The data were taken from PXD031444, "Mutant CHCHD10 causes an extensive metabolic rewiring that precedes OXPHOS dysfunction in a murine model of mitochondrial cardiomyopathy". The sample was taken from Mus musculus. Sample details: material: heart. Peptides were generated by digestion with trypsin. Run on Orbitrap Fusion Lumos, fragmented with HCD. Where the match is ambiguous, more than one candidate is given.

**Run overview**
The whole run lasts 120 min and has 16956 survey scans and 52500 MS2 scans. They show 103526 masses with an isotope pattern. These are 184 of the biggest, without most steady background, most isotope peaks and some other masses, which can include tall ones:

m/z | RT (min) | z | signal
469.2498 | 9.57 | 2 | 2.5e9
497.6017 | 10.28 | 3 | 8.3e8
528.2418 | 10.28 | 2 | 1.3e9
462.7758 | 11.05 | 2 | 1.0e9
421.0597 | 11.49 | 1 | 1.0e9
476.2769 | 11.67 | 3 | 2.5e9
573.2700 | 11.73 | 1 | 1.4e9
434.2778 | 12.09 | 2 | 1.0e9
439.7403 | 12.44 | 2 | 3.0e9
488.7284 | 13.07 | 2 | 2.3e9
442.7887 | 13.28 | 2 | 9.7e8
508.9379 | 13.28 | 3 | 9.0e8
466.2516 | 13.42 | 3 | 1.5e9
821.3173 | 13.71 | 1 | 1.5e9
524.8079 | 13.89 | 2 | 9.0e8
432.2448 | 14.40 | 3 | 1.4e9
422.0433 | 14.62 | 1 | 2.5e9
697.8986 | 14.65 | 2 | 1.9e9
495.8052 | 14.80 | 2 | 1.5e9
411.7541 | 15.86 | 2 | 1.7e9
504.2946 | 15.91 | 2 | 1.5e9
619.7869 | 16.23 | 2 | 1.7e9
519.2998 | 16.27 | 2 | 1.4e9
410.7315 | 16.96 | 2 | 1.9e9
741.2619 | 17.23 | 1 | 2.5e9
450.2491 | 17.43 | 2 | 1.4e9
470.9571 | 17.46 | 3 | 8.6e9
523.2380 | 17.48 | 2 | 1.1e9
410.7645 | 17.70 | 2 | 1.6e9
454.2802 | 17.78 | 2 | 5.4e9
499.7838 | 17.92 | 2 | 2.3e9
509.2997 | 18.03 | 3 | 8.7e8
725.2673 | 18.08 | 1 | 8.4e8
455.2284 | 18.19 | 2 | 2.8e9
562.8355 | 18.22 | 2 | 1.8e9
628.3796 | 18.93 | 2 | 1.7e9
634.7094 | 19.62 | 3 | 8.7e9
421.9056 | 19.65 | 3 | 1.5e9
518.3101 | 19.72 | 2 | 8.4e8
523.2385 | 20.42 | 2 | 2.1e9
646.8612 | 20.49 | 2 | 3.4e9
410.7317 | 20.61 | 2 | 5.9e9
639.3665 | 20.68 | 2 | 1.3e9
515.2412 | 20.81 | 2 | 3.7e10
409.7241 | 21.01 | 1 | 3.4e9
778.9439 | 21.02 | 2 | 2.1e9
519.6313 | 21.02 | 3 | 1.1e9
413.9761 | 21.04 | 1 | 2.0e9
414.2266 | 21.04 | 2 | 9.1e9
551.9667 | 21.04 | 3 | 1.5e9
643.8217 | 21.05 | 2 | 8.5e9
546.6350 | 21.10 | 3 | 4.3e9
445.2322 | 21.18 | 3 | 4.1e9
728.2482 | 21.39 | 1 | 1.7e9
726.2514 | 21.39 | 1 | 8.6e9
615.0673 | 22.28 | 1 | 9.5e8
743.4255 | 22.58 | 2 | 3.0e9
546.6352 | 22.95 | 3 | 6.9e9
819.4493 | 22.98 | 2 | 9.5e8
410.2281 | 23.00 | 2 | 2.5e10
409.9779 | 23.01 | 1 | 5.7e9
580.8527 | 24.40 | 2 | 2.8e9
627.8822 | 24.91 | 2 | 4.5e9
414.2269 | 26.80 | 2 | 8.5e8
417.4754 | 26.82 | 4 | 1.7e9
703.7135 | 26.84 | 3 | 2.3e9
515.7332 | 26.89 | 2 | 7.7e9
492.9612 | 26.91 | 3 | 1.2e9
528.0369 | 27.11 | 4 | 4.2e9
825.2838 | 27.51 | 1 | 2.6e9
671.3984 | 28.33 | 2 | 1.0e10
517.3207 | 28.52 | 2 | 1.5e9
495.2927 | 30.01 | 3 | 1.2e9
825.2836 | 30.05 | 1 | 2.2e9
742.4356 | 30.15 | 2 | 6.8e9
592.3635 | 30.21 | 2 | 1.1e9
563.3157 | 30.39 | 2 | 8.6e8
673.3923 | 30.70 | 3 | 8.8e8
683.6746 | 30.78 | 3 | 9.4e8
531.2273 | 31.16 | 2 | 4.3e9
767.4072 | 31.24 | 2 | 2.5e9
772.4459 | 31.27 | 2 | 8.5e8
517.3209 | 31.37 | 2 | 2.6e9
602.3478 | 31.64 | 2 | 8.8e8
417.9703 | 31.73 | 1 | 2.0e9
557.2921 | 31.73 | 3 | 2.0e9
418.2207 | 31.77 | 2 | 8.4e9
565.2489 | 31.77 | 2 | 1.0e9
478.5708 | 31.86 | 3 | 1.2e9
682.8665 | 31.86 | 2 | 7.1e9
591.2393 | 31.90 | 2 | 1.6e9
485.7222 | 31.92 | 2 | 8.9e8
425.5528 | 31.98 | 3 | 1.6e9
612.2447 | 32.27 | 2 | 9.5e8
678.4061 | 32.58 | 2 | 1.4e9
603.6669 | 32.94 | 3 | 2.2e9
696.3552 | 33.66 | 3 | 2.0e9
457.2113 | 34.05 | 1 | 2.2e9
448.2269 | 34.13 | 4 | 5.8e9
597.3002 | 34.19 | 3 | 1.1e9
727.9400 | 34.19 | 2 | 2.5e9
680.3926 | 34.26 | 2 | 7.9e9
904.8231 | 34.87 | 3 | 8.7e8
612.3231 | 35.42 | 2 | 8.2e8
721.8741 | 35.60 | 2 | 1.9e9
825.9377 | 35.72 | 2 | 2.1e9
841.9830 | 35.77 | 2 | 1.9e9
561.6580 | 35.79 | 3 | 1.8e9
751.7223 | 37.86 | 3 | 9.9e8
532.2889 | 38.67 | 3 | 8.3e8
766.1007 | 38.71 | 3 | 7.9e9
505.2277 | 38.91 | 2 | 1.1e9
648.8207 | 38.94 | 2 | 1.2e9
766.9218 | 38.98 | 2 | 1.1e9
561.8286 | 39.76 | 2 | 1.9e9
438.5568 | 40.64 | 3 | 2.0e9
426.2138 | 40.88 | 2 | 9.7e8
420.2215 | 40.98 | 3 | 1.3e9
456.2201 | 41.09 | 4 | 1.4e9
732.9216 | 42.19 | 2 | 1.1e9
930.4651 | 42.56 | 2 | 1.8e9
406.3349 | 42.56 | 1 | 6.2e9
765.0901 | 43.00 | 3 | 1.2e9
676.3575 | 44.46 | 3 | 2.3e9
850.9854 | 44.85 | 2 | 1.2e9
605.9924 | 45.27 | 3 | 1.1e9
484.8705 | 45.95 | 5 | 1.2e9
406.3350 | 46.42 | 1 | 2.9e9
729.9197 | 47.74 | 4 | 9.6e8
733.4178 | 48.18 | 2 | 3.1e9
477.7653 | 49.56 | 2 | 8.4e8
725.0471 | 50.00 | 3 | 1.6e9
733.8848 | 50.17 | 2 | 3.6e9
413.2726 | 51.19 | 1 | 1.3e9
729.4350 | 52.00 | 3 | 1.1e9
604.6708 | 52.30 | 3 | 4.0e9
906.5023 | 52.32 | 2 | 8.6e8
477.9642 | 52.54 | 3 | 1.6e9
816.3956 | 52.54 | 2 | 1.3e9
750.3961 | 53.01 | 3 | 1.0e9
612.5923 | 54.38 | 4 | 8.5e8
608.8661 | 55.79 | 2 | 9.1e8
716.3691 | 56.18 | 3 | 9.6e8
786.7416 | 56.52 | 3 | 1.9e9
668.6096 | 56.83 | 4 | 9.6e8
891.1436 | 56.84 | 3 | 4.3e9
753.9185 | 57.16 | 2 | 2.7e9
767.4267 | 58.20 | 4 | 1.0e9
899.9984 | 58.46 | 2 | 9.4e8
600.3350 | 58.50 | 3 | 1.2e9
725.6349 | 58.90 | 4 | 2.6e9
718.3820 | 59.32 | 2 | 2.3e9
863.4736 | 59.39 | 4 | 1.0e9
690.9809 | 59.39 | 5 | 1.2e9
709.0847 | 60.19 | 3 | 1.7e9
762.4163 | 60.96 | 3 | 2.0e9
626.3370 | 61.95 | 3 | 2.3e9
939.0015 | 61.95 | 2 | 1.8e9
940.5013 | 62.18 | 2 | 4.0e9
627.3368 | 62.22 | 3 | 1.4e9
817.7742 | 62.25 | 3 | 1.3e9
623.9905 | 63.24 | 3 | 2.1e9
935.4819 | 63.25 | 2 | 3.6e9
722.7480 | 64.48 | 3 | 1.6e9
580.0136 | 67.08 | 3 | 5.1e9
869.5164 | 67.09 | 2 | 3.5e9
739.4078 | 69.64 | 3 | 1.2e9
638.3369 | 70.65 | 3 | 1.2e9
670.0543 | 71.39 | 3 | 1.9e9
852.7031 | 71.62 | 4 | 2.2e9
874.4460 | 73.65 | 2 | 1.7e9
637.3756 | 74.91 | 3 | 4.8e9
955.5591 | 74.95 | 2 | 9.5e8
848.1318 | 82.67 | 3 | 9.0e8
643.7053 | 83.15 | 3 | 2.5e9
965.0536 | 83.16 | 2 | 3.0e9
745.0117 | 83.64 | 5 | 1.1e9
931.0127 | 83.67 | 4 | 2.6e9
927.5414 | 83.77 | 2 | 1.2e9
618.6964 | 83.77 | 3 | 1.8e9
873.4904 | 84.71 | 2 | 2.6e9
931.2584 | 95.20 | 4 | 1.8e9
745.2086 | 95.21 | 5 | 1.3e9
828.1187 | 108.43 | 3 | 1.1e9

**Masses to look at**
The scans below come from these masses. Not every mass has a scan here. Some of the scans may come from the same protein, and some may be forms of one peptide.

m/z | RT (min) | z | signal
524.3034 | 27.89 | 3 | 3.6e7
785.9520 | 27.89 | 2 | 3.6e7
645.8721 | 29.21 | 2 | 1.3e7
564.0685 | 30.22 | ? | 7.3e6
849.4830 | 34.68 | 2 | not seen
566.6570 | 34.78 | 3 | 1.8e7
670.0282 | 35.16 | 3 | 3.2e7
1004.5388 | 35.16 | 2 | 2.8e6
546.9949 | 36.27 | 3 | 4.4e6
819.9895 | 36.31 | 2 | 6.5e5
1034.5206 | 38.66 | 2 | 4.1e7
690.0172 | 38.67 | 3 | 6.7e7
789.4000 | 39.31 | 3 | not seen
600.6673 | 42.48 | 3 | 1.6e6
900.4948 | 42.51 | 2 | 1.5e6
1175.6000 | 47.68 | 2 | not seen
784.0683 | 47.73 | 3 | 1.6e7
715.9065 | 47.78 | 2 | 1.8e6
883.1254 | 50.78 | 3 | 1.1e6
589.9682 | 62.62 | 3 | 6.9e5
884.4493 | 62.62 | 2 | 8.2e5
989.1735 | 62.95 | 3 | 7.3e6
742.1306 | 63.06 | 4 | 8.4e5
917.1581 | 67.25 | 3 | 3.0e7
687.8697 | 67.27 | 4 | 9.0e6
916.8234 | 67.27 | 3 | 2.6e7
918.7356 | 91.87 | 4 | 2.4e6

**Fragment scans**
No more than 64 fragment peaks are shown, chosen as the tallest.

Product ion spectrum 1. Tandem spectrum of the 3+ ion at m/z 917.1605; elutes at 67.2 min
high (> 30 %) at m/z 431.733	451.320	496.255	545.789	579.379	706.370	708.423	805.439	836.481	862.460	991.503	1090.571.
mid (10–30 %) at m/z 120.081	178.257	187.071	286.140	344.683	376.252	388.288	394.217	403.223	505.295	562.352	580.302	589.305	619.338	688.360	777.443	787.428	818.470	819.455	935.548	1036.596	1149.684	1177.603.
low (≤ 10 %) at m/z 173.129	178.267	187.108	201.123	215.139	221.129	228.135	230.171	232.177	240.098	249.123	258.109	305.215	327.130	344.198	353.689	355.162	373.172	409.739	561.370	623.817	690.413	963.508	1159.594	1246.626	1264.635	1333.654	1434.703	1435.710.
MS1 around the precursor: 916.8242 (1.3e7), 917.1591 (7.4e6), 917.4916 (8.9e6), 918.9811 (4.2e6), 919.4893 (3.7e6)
Peptide matches: {"[+304.2071]-AENSVGEVSSSTFLTVQEQK[+304.2071] at M+1": "99%"}
Protein: Titin (Ttn, A2ASS6)
Ions assigned: 120.081 Imm-F, 173.129 internal-TV-CO, 187.071 internal-GE, 187.108 internal-SV, 201.123 internal-TV, 215.139 internal-LT, 221.129 internal-TF-CO, 228.135 internal-VQ, 240.098 internal-QE-H2O, 249.123 internal-TF, 258.109 internal-QE, 286.140 internal-VGE, 305.215 whole tag, 373.172 internal-SVGE, 376.252 b1, 409.739 y4-H2O 2+, 451.320 y1, 505.295 b2, 561.370 y2-H2O, 562.352 y2-NH3, 579.379 y2, 619.338 b3, 688.360 b4-H2O, 690.413 y3-H2O, 706.370 b4, 708.423 y3, 777.443 a5, 787.428 b5-H2O, 805.439 b5, 818.470 y4-H2O, 819.455 y4-NH3, 836.481 y4, 862.460 b6, 935.548 y5, 963.508 y15-H2O 2+, 991.503 b7, 1036.596 y6, 1090.571 b8, 1149.684 y7, 1159.594 b9-H2O, 1177.603 b9, 1246.626 b10-H2O, 1264.635 b10, 1333.654 b11-H2O, 1434.703 b12-H2O, 1435.710 b12-H2O iso1

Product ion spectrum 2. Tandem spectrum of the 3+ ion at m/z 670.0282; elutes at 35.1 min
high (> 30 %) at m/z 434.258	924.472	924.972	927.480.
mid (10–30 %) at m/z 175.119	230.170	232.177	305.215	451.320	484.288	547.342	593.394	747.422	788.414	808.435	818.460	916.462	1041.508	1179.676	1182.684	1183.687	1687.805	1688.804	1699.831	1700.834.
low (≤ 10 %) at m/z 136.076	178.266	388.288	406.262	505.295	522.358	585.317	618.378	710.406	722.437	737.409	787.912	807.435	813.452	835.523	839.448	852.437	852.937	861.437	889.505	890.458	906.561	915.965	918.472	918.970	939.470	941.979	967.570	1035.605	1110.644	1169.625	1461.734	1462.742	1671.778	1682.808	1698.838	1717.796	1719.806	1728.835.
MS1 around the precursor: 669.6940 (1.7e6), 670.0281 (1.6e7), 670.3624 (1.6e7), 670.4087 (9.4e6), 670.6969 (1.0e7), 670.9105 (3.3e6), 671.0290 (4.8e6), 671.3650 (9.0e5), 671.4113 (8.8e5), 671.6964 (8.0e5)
Peptide matches: {"[+304.2071]-EIYESDK[+304.2071]C[+57.0215]SIR": "99%"}
Protein: Titin (Ttn, A2ASS6)
Ions assigned: 136.076 Imm-Y, 175.119 y1, 305.215 whole tag, 406.262 a1, 434.258 b1, 484.288 y5 2+, 547.342 b2, 585.317 y7 2+, 710.406 b3, 737.409 b7 2+, 787.912 y10 2+, 788.414 y10 2+ iso1, 839.448 b4, 967.570 y5, 1041.508 b6, 1169.625 y7, 1461.734 y9, 1462.742 y9 iso1

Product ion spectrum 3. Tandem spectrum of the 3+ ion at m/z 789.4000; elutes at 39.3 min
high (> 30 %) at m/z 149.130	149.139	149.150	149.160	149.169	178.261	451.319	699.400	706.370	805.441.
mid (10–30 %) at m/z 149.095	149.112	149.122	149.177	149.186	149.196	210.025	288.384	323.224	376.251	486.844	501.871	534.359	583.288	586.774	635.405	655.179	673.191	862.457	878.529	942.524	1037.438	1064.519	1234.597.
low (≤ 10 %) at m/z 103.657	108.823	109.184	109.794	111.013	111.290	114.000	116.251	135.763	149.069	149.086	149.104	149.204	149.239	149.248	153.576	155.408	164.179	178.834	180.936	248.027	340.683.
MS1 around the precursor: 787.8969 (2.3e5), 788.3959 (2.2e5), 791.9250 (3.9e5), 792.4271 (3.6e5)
Peptide matches: {"[+304.2071]-ATNDVGSDTC[+57.0215]VGSVTM[+15.9949]K[+304.2071]": "99%"}
Protein: Titin (Ttn, A2ASS6)
Ions assigned: 376.251 b1, 451.319 y1, 534.359 y2-CH4SO, 635.405 y3-CH4SO, 699.400 y3, 706.370 b4, 805.441 b5, 862.457 b6, 878.529 y6-CH4SO, 942.524 y6, 1064.519 b8

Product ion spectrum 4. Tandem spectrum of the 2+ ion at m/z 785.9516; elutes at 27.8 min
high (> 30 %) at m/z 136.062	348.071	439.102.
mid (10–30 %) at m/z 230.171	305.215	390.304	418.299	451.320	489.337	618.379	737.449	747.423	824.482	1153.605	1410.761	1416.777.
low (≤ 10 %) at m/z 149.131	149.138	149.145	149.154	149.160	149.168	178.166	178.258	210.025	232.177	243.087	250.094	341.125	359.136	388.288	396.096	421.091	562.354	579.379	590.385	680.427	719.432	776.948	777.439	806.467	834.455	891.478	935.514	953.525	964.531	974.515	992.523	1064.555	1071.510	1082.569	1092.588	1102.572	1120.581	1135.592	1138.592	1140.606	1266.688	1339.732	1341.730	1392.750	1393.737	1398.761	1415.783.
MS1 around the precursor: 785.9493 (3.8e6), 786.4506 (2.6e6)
Peptide matches: {"[+304.2071]-LAEESGTQK[+304.2071]": "99%"}
Protein: Titin (Ttn, A2ASS6)
Ions assigned: 305.215 whole tag, 390.304 a1, 418.299 b1, 451.320 y1, 489.337 b2, 562.354 y2-NH3, 579.379 y2, 590.385 a3, 618.379 b3, 680.427 y3, 719.432 y4-H2O, 737.449 y4, 747.423 b4, 776.948 prec-H2O 2+, 777.439 prec-NH3 2+, 806.467 y5-H2O, 824.482 y5, 834.455 b5, 891.478 b6, 935.514 y6-H2O, 953.525 y6, 964.531 a7, 974.515 b7-H2O, 992.523 b7, 1064.555 y7-H2O, 1082.569 y7, 1092.588 a8, 1102.572 b8-H2O, 1120.581 b8, 1135.592 y8-H2O, 1153.605 y8

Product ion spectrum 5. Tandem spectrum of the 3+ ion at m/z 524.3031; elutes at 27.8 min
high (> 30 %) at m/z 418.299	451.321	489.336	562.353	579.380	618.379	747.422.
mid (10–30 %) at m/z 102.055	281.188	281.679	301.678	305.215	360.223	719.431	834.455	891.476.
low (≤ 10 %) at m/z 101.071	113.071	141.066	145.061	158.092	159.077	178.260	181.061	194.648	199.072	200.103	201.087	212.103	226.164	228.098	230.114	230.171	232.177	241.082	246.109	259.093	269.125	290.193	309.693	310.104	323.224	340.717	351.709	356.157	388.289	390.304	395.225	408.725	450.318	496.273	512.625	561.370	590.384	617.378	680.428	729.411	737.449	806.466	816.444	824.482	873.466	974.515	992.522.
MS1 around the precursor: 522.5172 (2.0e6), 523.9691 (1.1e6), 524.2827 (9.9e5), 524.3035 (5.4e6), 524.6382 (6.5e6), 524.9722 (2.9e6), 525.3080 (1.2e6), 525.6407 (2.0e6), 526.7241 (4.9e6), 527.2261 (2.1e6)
Same neutral mass as scan 4, in a different charge state and at about the same time. The peaks in common include scan 4's b5, b6, b7, y1, y2, y3, y4 and y5.
Peptide matches: {"[+304.2071]-LAEESGTQK[+304.2071]": "99%"}
Protein: Titin (Ttn, A2ASS6)
Ions assigned: 101.071 Imm-Q, 102.055 Imm-E, 141.066 internal-GT-H2O, 145.061 internal-SG, 159.077 internal-GT, 201.087 internal-AE, 212.103 internal-TQ-H2O, 226.164 y1 2+, 228.098 internal-SGT-H2O, 230.114 internal-TQ, 241.082 internal-EE-H2O, 246.109 internal-SGT, 259.093 internal-EE, 281.679 y2-NH3 2+, 290.193 y2 2+, 305.215 whole tag, 340.717 y3 2+, 360.223 y4-H2O 2+, 390.304 a1, 418.299 b1, 451.321 y1, 489.336 b2, 561.370 y2-H2O, 562.353 y2-NH3, 579.380 y2, 590.384 a3, 618.379 b3, 680.428 y3, 719.431 a4, 729.411 b4-H2O, 737.449 y4, 747.422 b4, 806.466 y5-H2O, 816.444 b5-H2O, 824.482 y5, 834.455 b5, 873.466 b6-H2O, 891.476 b6, 974.515 b7-H2O, 992.522 b7

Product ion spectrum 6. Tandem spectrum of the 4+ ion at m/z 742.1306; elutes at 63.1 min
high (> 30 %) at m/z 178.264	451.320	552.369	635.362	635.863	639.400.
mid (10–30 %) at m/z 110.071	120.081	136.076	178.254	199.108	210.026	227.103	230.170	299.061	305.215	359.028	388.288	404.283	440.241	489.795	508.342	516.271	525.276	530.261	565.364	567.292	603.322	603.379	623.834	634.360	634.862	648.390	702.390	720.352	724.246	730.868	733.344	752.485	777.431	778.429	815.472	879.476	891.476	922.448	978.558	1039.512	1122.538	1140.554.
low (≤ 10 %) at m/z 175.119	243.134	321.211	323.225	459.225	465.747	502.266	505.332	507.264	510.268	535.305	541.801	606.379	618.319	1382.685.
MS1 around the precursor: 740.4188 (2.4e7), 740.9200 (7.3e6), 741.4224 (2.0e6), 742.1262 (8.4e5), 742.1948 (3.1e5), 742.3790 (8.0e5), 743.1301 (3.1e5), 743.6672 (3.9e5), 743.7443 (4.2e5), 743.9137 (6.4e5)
Peptide matches: {"[+304.2071]-VTTGDTC[+57.0215]TLEC[+57.0215]TVSGTPELSTK[+304.2071]": "99%"}
Protein: Titin (Ttn, A2ASS6)
Ions assigned: 305.215 whole tag, 404.283 b1, 451.320 y1, 489.795 y6 2+, 505.332 b2, 552.369 y2, 606.379 b3, 639.400 y3, 752.485 y4, 778.429 b5, 879.476 b6, 1039.512 b7, 1122.538 b8-H2O, 1140.554 b8, 1382.685 b10

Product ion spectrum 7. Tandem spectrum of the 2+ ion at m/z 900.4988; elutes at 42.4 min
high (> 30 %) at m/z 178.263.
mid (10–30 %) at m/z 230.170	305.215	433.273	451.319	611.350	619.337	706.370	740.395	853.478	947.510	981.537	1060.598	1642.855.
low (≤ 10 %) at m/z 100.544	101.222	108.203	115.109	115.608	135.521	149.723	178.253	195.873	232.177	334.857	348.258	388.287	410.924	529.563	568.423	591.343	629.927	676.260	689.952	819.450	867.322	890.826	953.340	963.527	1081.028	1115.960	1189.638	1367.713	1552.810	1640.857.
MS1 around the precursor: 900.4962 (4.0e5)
Peptide matches: {"[+304.2071]-QGESIQLEC[+57.0215]K[+304.2071]": "99%"}
Protein: Titin (Ttn, A2ASS6)
Ions assigned: 305.215 whole tag, 433.273 b1, 451.319 y1, 591.343 a3, 611.350 y2, 619.337 b3, 706.370 b4, 740.395 y3, 819.450 b5, 853.478 y4, 947.510 b6, 963.527 y5-H2O, 981.537 y5, 1060.598 b7, 1189.638 b8, 1367.713 y9

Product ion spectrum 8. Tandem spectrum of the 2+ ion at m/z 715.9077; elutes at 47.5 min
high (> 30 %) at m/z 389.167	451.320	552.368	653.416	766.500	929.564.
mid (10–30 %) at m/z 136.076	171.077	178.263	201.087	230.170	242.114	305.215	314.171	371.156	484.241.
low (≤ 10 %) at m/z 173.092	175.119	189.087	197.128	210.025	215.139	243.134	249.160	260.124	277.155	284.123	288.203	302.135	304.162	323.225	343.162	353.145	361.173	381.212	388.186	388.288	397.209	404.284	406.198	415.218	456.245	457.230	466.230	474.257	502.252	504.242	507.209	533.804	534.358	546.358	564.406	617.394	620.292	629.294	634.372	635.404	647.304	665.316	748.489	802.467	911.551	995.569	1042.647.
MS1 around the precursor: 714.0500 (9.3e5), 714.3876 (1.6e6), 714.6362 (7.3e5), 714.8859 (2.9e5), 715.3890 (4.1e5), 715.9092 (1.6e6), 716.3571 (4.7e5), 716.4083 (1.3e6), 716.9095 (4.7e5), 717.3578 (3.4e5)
Peptide matches: {"STAELYLTTK[+304.2071]": "99%"}
Protein: Titin (Ttn, A2ASS6)
Ions assigned: 136.076 Imm-Y, 171.077 b2-H2O, 173.092 internal-TA, 189.087 b2, 197.128 internal-LT-H2O, 201.087 internal-AE, 215.139 internal-LT, 242.114 b3-H2O, 243.134 internal-EL, 249.160 internal-LY-CO, 260.124 b3, 277.155 internal-LY, 284.123 internal-TAE-H2O, 302.135 internal-TAE, 305.215 whole tag, 314.171 internal-AEL, 361.173 a4, 371.156 b4-H2O, 388.186 internal-ELY-H2O, 389.167 b4, 406.198 internal-ELY, 415.218 internal-TAEL, 451.320 y1, 474.257 a5, 484.241 b5-H2O, 502.252 b5, 534.358 y2-H2O, 552.368 y2, 635.404 y3-H2O, 647.304 b6-H2O, 653.416 y3, 665.316 b6, 748.489 y4-H2O, 766.500 y4, 911.551 y5-H2O, 929.564 y5, 1042.647 y6

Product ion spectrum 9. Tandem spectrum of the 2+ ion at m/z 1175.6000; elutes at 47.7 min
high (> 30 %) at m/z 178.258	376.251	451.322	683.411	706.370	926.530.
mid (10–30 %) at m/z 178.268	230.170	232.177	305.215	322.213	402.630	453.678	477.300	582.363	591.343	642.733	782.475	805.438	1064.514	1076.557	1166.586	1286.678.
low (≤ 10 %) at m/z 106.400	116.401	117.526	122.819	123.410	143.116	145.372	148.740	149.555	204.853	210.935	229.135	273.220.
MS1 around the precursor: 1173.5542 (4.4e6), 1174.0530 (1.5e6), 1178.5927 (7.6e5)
Compared with scan 3, this peptide measures about 15.99 Da lighter. Recurring here: that scan's b1, b4, b5, b8 and y1. Shifted by that mass: that scan's y3 to 683.411, y6 to 926.530.
Peptide matches: {"[+304.2071]-ATNDVGSDTC[+57.0215]VGSVTMK[+304.2071]": "99%"}
Protein: Titin (Ttn, A2ASS6)
Ions assigned: 305.215 whole tag, 376.251 b1, 451.322 y1, 477.300 b2, 582.363 y2, 591.343 b3, 683.411 y3, 706.370 b4, 782.475 y4, 805.438 b5, 926.530 y6, 1064.514 b8, 1166.586 prec-H2O 2+, 1286.678 y9

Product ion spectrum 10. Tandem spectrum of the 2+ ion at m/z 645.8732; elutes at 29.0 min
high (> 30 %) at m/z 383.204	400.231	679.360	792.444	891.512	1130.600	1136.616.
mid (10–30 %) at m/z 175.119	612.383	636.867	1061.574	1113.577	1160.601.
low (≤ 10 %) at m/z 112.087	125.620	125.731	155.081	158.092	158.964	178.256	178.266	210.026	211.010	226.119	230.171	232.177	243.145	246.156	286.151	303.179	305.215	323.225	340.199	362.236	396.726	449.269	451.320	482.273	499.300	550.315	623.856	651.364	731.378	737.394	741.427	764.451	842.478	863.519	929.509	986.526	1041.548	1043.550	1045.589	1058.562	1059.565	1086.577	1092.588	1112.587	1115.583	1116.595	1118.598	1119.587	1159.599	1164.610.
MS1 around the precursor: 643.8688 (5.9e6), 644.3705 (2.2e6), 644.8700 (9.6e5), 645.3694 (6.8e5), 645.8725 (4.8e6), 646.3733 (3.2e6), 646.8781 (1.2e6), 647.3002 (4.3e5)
Peptide matches: {"[+304.2071]-GSTELVPGAR": "99%"}
Protein: Titin (Ttn, A2ASS6)
Ions assigned: 112.087 Imm-R-NH3, 155.081 internal-PG, 158.092 y1-NH3, 175.119 y1, 226.119 internal-PGA, 246.156 y2, 286.151 y3-NH3, 303.179 y3, 305.215 whole tag, 362.236 b1, 383.204 y4-NH3, 400.231 y4, 449.269 b2, 482.273 y5-NH3, 499.300 y5, 550.315 b3, 612.383 y6, 636.867 prec-H2O 2+, 651.364 a4, 679.360 b4, 741.427 y7, 764.451 a5, 792.444 b5, 842.478 y8, 863.519 a6, 891.512 b6, 929.509 y9, 1045.589 b8

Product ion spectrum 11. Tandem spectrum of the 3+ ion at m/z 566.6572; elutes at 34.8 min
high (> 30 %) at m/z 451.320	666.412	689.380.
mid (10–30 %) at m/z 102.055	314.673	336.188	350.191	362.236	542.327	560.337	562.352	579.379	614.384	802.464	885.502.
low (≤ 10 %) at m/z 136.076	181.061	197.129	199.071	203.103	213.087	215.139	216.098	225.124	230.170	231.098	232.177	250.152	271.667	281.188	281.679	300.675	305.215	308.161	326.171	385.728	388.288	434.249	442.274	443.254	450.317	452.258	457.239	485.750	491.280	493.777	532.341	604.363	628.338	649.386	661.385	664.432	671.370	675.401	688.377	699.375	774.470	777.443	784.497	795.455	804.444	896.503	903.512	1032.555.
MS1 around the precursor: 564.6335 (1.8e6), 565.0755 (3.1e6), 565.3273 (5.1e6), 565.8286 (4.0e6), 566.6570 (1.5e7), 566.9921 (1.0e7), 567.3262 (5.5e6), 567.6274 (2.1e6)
Peptide matches: {"[+304.2071]-GPTELTESQK[+304.2071]": "99%"}
Protein: Titin (Ttn, A2ASS6)
Ions assigned: 102.055 Imm-E, 197.129 internal-LT-H2O, 203.103 internal-TE-CO, 213.087 internal-TE-H2O, 215.139 internal-LT, 216.098 internal-SQ, 231.098 internal-TE, 281.679 y2-NH3 2+, 305.215 whole tag, 362.236 b1, 451.320 y1, 532.341 a3, 542.327 b3-H2O, 560.337 b3, 562.352 y2-NH3, 579.379 y2, 649.386 y3-NH3, 661.385 a4, 666.412 y3, 671.370 b4-H2O, 689.380 b4, 774.470 a5, 777.443 y4-H2O, 795.455 y4, 802.464 b5, 885.502 b6-H2O, 896.503 y5, 903.512 b6, 1032.555 b7

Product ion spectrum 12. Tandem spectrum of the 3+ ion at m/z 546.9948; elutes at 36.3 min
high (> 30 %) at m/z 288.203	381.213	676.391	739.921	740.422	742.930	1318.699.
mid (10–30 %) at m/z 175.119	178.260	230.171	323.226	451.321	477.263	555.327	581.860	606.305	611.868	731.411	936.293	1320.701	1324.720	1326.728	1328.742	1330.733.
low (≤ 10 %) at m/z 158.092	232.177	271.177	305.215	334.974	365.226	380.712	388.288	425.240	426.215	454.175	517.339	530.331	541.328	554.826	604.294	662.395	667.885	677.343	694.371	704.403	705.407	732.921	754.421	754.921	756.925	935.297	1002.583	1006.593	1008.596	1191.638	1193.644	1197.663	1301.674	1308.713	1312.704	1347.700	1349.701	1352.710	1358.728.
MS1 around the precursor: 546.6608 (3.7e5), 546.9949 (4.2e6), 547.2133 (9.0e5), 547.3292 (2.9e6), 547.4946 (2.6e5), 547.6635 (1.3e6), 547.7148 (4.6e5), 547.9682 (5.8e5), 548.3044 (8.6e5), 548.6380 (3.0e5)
Peptide matches: {"[+304.2071]-GDEAK[+304.2071]LEIR": "99%"}
Protein: Titin (Ttn, A2ASS6)
Ions assigned: 158.092 y1-NH3, 175.119 y1, 271.177 y2-NH3, 288.203 y2, 305.215 whole tag, 477.263 b2, 517.339 y6 2+, 530.331 y4, 555.327 b5 2+, 581.860 y7 2+, 606.305 b3, 611.868 b6 2+, 676.391 b7 2+, 677.343 b4

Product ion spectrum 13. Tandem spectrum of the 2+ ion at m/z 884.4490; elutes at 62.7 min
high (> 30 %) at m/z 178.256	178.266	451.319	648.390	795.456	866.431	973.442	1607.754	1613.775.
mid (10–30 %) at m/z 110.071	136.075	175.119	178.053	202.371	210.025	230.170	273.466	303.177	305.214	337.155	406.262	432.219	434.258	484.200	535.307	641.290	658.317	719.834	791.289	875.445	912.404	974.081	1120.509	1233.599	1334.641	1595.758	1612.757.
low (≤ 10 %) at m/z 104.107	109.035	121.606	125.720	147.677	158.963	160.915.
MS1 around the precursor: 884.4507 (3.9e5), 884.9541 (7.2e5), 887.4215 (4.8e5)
Peptide matches: {"[+304.2071]-ETLFPSMPEEQR": "99%"}
Protein: Titin (Ttn, A2ASS6)
Ions assigned: 175.119 y1, 303.177 y2, 305.214 whole tag, 406.262 a1, 432.219 y3, 434.258 b1, 535.307 b2, 641.290 y5-NH3, 648.390 b3, 658.317 y5, 795.456 b4, 875.445 prec-H2O 2+, 973.442 y8, 1120.509 y9, 1233.599 y10, 1334.641 y11

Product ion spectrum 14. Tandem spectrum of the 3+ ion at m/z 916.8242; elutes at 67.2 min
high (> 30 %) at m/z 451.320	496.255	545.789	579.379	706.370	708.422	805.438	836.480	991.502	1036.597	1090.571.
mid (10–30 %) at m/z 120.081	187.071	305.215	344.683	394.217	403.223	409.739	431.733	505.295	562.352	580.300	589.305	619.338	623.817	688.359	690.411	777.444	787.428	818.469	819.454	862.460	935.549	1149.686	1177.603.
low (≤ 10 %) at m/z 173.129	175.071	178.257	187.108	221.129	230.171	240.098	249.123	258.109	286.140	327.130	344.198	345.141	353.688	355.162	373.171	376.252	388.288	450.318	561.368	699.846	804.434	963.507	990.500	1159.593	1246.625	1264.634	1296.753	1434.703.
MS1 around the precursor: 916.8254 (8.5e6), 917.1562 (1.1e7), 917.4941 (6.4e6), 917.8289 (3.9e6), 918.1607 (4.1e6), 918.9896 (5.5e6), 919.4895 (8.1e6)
Peptide matches: {"[+304.2071]-AENSVGEVSSSTFLTVQEQK[+304.2071]": "99%"}
Protein: Titin (Ttn, A2ASS6)
Ions assigned: 120.081 Imm-F, 175.071 internal-SS, 187.071 internal-GE, 187.108 internal-SV, 221.129 internal-TF-CO, 240.098 internal-QE-H2O, 249.123 internal-TF, 258.109 internal-QE, 286.140 internal-VGE, 305.215 whole tag, 373.171 internal-SVGE, 376.252 b1, 409.739 y4-H2O 2+, 451.320 y1, 505.295 b2, 561.368 y2-H2O, 562.352 y2-NH3, 579.379 y2, 619.338 b3, 688.359 b4-H2O, 690.411 y3-H2O, 706.370 b4, 708.422 y3, 777.444 a5, 787.428 b5-H2O, 805.438 b5, 818.469 y4-H2O, 819.454 y4-NH3, 836.480 y4, 862.460 b6, 935.549 y5, 963.507 y15-H2O 2+, 991.502 b7, 1036.597 y6, 1090.571 b8, 1149.686 y7, 1159.593 b9-H2O, 1177.603 b9, 1246.625 b10-H2O, 1264.634 b10, 1296.753 y8, 1434.703 b12-H2O

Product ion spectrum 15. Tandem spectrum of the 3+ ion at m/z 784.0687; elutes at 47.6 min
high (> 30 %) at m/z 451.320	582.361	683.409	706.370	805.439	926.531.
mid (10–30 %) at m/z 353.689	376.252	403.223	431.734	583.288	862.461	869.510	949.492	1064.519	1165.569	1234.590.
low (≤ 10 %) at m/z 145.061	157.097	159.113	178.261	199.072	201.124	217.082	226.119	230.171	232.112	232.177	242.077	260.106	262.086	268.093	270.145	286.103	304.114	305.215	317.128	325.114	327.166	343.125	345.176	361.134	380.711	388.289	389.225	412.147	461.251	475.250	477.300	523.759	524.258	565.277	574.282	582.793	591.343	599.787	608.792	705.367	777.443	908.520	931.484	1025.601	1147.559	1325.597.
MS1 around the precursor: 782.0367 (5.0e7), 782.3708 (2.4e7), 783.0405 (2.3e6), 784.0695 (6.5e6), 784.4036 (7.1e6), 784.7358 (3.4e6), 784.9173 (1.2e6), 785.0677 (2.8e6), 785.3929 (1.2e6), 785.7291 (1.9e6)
The same neutral mass as scan 9, in a different charge state and at about the same time. The peaks in common include that scan's b3, b4, b5, b8, y1, y2, y3 and y6.
Peptide matches: {"[+304.2071]-ATNDVGSDTC[+57.0215]VGSVTMK[+304.2071]": "99%"}
Protein: Titin (Ttn, A2ASS6)
Ions assigned: 145.061 internal-GS, 157.097 internal-VG, 199.072 internal-DT-H2O, 201.124 internal-VT, 217.082 internal-DT, 232.112 internal-C[+57.0215]V-CO, 260.106 internal-C[+57.0215]V, 262.086 internal-TC[+57.0215], 286.103 internal-SDT-H2O, 304.114 internal-SDT, 305.215 whole tag, 317.128 internal-C[+57.0215]VG, 345.176 internal-GSVT, 361.134 internal-GSDT, 376.252 b1, 451.320 y1, 477.300 b2, 582.361 y2, 591.343 b3, 683.409 y3, 706.370 b4, 777.443 a5, 805.439 b5, 862.461 b6, 869.510 y5, 908.520 y6-H2O, 926.531 y6, 931.484 b7-H2O, 949.492 b7, 1025.601 y7, 1064.519 b8, 1147.559 b9-H2O, 1165.569 b9, 1325.597 b10

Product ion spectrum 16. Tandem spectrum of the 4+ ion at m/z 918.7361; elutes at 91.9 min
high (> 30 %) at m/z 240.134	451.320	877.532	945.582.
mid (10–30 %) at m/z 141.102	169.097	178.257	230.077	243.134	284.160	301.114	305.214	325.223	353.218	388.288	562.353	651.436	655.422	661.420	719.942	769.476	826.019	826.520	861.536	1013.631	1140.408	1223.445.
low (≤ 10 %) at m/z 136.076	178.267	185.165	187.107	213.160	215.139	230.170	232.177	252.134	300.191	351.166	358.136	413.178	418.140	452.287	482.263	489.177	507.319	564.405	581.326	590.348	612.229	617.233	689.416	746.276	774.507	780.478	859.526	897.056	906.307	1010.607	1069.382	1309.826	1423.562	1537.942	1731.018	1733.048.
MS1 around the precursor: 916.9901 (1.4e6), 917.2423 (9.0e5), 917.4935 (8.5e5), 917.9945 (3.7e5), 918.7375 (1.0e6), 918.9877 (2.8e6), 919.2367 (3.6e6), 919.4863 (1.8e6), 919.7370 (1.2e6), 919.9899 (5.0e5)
Peptide matches: {"NDAGMQEC[+57.0215]YATLSVLEPAAIVEK[+304.2071]PESIK[+304.2071]": "99%"}
Protein: Titin (Ttn, A2ASS6)
Ions assigned: 136.076 Imm-Y, 141.102 internal-PA-CO, 169.097 internal-PA, 185.165 internal-VL-CO, 187.107 internal-SV, 213.160 internal-VL, 215.139 internal-TL, 230.077 b2, 240.134 internal-PAA, 243.134 internal-LE, 300.191 internal-LSV, 301.114 b3, 305.214 whole tag, 353.218 internal-PAAI, 358.136 b4, 418.140 internal-QEC[+57.0215], 451.320 y1, 452.287 internal-PAAIV, 489.177 b5, 562.353 internal-EK[+304.2071], 564.405 y2, 581.326 internal-PAAIVE, 617.233 b6, 651.436 y3, 655.422 y6 2+, 661.420 internal-VEK[+304.2071], 719.942 y7 2+, 746.276 b7, 769.476 y8 2+, 774.507 internal-IVEK[+304.2071], 780.478 y4, 826.019 y9 2+, 826.520 y9 2+ iso1, 859.526 y5-H2O, 861.536 y10 2+, 877.532 y5, 897.056 y11 2+, 906.307 b8, 945.582 y12 2+, 1140.408 b10, 1223.445 b11-H2O, 1309.826 y6, 1423.562 b13-H2O, 1537.942 y8

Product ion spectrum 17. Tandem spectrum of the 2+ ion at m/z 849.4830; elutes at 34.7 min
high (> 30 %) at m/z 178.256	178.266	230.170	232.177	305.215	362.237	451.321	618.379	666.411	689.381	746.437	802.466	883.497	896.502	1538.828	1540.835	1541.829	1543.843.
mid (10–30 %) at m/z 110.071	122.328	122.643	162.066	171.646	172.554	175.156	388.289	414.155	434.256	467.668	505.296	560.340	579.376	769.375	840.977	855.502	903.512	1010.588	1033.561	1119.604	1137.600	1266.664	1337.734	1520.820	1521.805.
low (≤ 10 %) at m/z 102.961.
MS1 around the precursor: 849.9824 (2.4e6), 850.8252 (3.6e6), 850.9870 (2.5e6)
The same neutral mass as scan 11, at another charge and at about the same time. The peaks in common include that scan's b3, b4, b5, b6, y1, y2, y3 and y5.
Peptide matches: {"[+304.2071]-GPTELTESQK[+304.2071]": "99%"}
Protein: Titin (Ttn, A2ASS6)
Ions assigned: 305.215 whole tag, 362.237 b1, 451.321 y1, 505.296 y6 2+, 560.340 b3, 579.376 y2, 666.411 y3, 689.381 b4, 802.466 b5, 840.977 prec-NH3 2+, 896.502 y5, 903.512 b6

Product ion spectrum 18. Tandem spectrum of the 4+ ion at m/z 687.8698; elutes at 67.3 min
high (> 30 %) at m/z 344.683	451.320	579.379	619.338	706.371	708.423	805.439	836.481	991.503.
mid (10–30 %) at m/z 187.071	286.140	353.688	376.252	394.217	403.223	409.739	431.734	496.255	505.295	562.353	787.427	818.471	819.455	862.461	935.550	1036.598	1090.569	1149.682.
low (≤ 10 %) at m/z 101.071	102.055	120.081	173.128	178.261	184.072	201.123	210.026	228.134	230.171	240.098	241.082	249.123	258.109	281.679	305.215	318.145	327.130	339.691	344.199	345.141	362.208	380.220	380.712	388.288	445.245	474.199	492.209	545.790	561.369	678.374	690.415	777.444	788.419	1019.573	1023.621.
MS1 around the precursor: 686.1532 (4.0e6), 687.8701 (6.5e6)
The same neutral mass as scan 14, in a different charge state and at about the same time. The peaks in common include that scan's b8, y1, y2, y3, y4, y5, y6 and y7.
Peptide matches: {"[+304.2071]-AENSVGEVSSSTFLTVQEQK[+304.2071]": "99%"}
Protein: Titin (Ttn, A2ASS6)
Ions assigned: 101.071 Imm-Q, 102.055 Imm-E, 120.081 Imm-F, 173.128 internal-TV-CO, 187.071 internal-GE, 201.123 internal-TV, 228.134 internal-VQ, 240.098 internal-QE-H2O, 249.123 internal-TF, 258.109 internal-QE, 281.679 y2-NH3 2+, 286.140 internal-VGE, 305.215 whole tag, 344.199 internal-TFL-H2O, 362.208 internal-TFL, 376.252 b1, 409.739 y4-H2O 2+, 451.320 y1, 505.295 b2, 561.369 y2-H2O, 562.353 y2-NH3, 579.379 y2, 619.338 b3, 678.374 a4, 690.415 y3-H2O, 706.371 b4, 708.423 y3, 777.444 a5, 787.427 b5-H2O, 788.419 b5-NH3, 805.439 b5, 818.471 y4-H2O, 819.455 y4-NH3, 836.481 y4, 862.461 b6, 935.550 y5, 991.503 b7, 1019.573 y6-NH3, 1036.598 y6, 1090.569 b8, 1149.682 y7

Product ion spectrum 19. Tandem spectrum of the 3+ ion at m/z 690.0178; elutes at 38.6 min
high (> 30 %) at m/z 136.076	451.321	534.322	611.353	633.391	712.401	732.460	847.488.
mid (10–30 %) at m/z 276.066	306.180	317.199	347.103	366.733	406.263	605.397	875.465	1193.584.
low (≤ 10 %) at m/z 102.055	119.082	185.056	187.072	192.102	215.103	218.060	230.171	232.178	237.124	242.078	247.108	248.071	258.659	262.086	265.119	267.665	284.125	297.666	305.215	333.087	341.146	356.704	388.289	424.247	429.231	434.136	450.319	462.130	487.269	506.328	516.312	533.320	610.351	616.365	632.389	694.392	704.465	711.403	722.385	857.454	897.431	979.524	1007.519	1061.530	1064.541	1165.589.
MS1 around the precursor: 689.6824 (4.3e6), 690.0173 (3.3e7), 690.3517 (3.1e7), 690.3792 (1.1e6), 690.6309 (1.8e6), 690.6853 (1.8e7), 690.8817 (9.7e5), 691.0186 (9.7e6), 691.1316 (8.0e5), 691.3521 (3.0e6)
Peptide matches: {"[+304.2071]-TQVVDC[+57.0215]GEYTC[+57.0215]K[+304.2071]": "99%"}
Protein: Titin (Ttn, A2ASS6)
Ions assigned: 102.055 Imm-E, 136.076 Imm-Y, 187.072 internal-GE, 215.103 internal-VD, 218.060 internal-C[+57.0215]G, 237.124 internal-YT-CO, 247.108 internal-YT-H2O, 248.071 internal-DC[+57.0215]-CO, 262.086 internal-TC[+57.0215], 265.119 internal-YT, 276.066 internal-DC[+57.0215], 297.666 y2-NH3 2+, 305.215 whole tag, 306.180 y2 2+, 333.087 internal-DC[+57.0215]G, 347.103 internal-C[+57.0215]GE, 356.704 y3 2+, 406.263 b1, 429.231 y4-H2O 2+, 451.321 y1, 462.130 internal-DC[+57.0215]GE, 506.328 a2, 516.312 b2-H2O, 534.322 b2, 605.397 a3, 611.353 y2, 616.365 b3-NH3, 633.391 b3, 694.392 y3-H2O, 704.465 a4, 712.401 y3, 732.460 b4, 847.488 b5, 857.454 y4-H2O, 875.465 y4, 979.524 a6, 1007.519 b6, 1061.530 y6, 1064.541 b7, 1165.589 a8, 1193.584 b8

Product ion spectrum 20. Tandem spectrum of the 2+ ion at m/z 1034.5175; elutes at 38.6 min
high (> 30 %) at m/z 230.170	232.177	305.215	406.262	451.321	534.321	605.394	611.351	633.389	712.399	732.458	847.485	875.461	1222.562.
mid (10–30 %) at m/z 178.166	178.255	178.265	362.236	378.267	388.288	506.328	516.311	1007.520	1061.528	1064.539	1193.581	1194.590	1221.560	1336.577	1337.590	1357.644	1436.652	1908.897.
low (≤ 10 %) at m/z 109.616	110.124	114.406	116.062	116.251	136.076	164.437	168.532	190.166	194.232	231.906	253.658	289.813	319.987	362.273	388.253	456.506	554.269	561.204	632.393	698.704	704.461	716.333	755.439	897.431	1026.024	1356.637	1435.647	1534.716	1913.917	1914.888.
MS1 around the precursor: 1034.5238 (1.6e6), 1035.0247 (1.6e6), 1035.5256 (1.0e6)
The same neutral mass as scan 19, at another charge and at about the same time. Shared peaks include scan 19's b6, b7, b8, y1, y2, y3, y4 and y6.
Peptide matches: {"[+304.2071]-TQVVDC[+57.0215]GEYTC[+57.0215]K[+304.2071]": "99%"}
Protein: Titin (Ttn, A2ASS6)
Ions assigned: 136.076 Imm-Y, 305.215 whole tag, 378.267 a1, 406.262 b1, 451.321 y1, 506.328 a2, 516.311 b2-H2O, 534.321 b2, 605.394 a3, 611.351 y2, 633.389 b3, 704.461 a4, 712.399 y3, 732.458 b4, 847.485 b5, 875.461 y4, 1007.520 b6, 1061.528 y6, 1064.539 b7, 1193.581 b8, 1194.590 b8 iso1, 1221.560 y7, 1222.562 y7 iso1, 1336.577 y8, 1337.590 y8 iso1, 1356.637 b9, 1357.644 b9 iso1, 1435.647 y9, 1436.652 y9 iso1, 1534.716 y10

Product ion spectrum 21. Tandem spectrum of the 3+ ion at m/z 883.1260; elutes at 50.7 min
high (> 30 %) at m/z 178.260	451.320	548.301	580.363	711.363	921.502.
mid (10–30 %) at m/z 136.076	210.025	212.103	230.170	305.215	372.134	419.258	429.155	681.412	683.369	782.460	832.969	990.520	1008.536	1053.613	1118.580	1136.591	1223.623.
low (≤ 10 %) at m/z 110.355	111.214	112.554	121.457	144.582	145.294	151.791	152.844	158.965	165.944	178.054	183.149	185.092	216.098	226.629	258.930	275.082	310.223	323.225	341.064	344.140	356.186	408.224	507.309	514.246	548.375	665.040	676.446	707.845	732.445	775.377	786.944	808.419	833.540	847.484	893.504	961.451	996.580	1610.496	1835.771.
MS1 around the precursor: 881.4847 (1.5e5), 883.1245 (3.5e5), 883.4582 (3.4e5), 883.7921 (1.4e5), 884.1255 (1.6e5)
Peptide matches: {"[+304.2071]-NEYPLSQSPNC[+57.0215]GITTTEK[+304.2071]": "99%"}
Protein: Titin (Ttn, A2ASS6)
Ions assigned: 136.076 Imm-Y, 185.092 internal-SP, 212.103 internal-PN, 216.098 internal-SQ, 275.082 internal-NC[+57.0215], 305.215 whole tag, 372.134 internal-PNC[+57.0215], 419.258 b1, 429.155 internal-PNC[+57.0215]G, 451.320 y1, 548.301 b2, 580.363 y2, 681.412 y3, 683.369 a3, 711.363 b3, 782.460 y4, 808.419 b4, 893.504 a5, 921.502 b5, 990.520 b6-H2O, 1008.536 b6, 1053.613 y7, 1118.580 b7-H2O, 1136.591 b7, 1223.623 b8

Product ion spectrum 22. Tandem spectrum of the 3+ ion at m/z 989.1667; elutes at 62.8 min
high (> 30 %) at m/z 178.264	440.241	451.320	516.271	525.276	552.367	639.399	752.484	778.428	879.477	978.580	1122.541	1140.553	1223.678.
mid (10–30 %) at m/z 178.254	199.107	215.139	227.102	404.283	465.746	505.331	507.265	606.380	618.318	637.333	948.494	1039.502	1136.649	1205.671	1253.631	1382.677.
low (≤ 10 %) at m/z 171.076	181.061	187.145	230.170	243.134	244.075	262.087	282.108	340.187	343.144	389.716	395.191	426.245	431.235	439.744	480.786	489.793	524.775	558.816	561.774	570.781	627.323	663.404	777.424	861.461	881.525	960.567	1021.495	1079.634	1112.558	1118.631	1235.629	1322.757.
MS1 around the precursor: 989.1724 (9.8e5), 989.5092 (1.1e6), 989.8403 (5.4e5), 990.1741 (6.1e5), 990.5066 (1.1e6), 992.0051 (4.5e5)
Same neutral mass as scan 6, at another charge and at about the same time. The peaks in common include that scan's b7, b8, b10, y1, y2, y3, y4 and y6 2+.
Peptide matches: {"[+304.2071]-VTTGDTC[+57.0215]TLEC[+57.0215]TVSGTPELSTK[+304.2071]": "90%"}
Protein: Titin (Ttn, A2ASS6)
Ions assigned: 187.145 internal-TL-CO, 199.107 internal-TP, 215.139 internal-TL, 227.102 internal-PE, 243.134 internal-LE, 244.075 internal-TC[+57.0215]-H2O, 262.087 internal-TC[+57.0215], 340.187 internal-PEL, 404.283 b1, 451.320 y1, 480.786 y6-H2O 2+, 489.793 y6 2+, 505.331 b2, 552.367 y2, 606.380 b3, 639.399 y3, 663.404 b4, 752.484 y4, 778.428 b5, 861.461 b6-H2O, 879.477 b6, 881.525 y5, 960.567 y6-H2O, 978.580 y6, 1021.495 b7-H2O, 1039.502 b7, 1079.634 y7, 1112.558 a8, 1118.631 y8-H2O, 1122.541 b8-H2O, 1136.649 y8, 1140.553 b8, 1205.671 y9-H2O, 1223.678 y9, 1235.629 b9-H2O, 1253.631 b9, 1322.757 y10, 1382.677 b10

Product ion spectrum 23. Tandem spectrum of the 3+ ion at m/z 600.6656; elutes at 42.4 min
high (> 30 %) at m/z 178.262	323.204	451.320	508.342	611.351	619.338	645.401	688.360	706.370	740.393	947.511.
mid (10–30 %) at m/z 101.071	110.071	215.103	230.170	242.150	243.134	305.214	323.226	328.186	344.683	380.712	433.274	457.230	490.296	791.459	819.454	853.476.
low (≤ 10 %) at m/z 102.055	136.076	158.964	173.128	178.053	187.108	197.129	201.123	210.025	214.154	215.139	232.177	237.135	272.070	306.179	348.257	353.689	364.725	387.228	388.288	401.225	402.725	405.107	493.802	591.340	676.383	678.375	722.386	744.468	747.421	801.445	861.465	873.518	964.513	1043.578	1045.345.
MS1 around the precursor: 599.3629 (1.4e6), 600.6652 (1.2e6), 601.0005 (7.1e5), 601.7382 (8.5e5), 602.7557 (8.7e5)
The same neutral mass as scan 7, at another charge and at about the same time. The peaks in common include scan 7's b3, b4, b5, b6, y1, y2, y3 and y4.
Peptide matches: {"[+304.2071]-QGESIQLEC[+57.0215]K[+304.2071]": "99%"}
Protein: Titin (Ttn, A2ASS6)
Ions assigned: 101.071 Imm-Q, 102.055 Imm-E, 173.128 internal-SI-CO, 201.123 internal-SI, 214.154 internal-IQ-CO, 215.139 internal-LE-CO, 242.150 internal-IQ, 243.134 internal-LE, 305.214 whole tag, 306.179 y2 2+, 433.274 b1, 451.320 y1, 490.296 b2, 611.351 y2, 619.338 b3, 678.375 a4, 688.360 b4-H2O, 706.370 b4, 722.386 y3-H2O, 740.393 y3, 791.459 a5, 801.445 b5-H2O, 819.454 b5, 853.476 y4, 947.511 b6, 964.513 y5-NH3, 1043.578 b7-NH3

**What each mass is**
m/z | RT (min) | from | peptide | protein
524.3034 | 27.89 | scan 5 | [+304.2071]-LAEESGTQK[+304.2071] | Ttn
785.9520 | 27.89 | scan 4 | [+304.2071]-LAEESGTQK[+304.2071] | Ttn
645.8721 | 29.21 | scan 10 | [+304.2071]-GSTELVPGAR | Ttn
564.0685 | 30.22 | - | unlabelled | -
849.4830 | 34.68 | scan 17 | [+304.2071]-GPTELTESQK[+304.2071] | Ttn
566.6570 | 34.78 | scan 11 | [+304.2071]-GPTELTESQK[+304.2071] | Ttn
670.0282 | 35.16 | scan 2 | [+304.2071]-EIYESDK[+304.2071]C[+57.0215]SIR | Ttn
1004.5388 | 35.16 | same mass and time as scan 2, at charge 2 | [+304.2071]-EIYESDK[+304.2071]C[+57.0215]SIR | Ttn
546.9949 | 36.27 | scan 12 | [+304.2071]-GDEAK[+304.2071]LEIR | Ttn
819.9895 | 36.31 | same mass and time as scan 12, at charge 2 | [+304.2071]-GDEAK[+304.2071]LEIR | Ttn
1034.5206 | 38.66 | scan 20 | [+304.2071]-TQVVDC[+57.0215]GEYTC[+57.0215]K[+304.2071] | Ttn
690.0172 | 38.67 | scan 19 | [+304.2071]-TQVVDC[+57.0215]GEYTC[+57.0215]K[+304.2071] | Ttn
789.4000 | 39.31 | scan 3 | [+304.2071]-ATNDVGSDTC[+57.0215]VGSVTM[+15.9949]K[+304.2071] | Ttn
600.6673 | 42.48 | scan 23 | [+304.2071]-QGESIQLEC[+57.0215]K[+304.2071] | Ttn
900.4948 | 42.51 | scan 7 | [+304.2071]-QGESIQLEC[+57.0215]K[+304.2071] | Ttn
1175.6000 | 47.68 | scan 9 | [+304.2071]-ATNDVGSDTC[+57.0215]VGSVTMK[+304.2071] | Ttn
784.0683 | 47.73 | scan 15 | [+304.2071]-ATNDVGSDTC[+57.0215]VGSVTMK[+304.2071] | Ttn
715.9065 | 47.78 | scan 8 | STAELYLTTK[+304.2071] | Ttn
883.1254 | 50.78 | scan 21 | [+304.2071]-NEYPLSQSPNC[+57.0215]GITTTEK[+304.2071] | Ttn
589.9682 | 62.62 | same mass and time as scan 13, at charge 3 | [+304.2071]-ETLFPSMPEEQR | Ttn
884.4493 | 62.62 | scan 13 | [+304.2071]-ETLFPSMPEEQR | Ttn
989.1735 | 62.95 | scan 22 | [+304.2071]-VTTGDTC[+57.0215]TLEC[+57.0215]TVSGTPELSTK[+304.2071] | Ttn
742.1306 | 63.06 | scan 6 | [+304.2071]-VTTGDTC[+57.0215]TLEC[+57.0215]TVSGTPELSTK[+304.2071] | Ttn
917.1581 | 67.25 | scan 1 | [+304.2071]-AENSVGEVSSSTFLTVQEQK[+304.2071] at M+1 | Ttn
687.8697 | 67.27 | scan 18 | [+304.2071]-AENSVGEVSSSTFLTVQEQK[+304.2071] | Ttn
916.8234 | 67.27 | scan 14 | [+304.2071]-AENSVGEVSSSTFLTVQEQK[+304.2071] | Ttn
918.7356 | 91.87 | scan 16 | NDAGMQEC[+57.0215]YATLSVLEPAAIVEK[+304.2071]PESIK[+304.2071] | Ttn

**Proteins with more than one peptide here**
- Scans 1, 2, 3, 4, 5, 6, 7, 8, 9, 10, 11, 12, 13, 14, 15, 16, 17, 18, 19, 20, 21, 22 and 23: 14 peptides of Titin (Ttn, A2ASS6). These scans cover residues 4045-4056, 4224-4232, 4383-4393, 4406-4417, 7266-7275, 7851-7868, 8361-8377, 8457-8506, 8699-8708, 8923-8942, 9395-9403, 9757-9766 and 9805-9814 of its 35213 residues.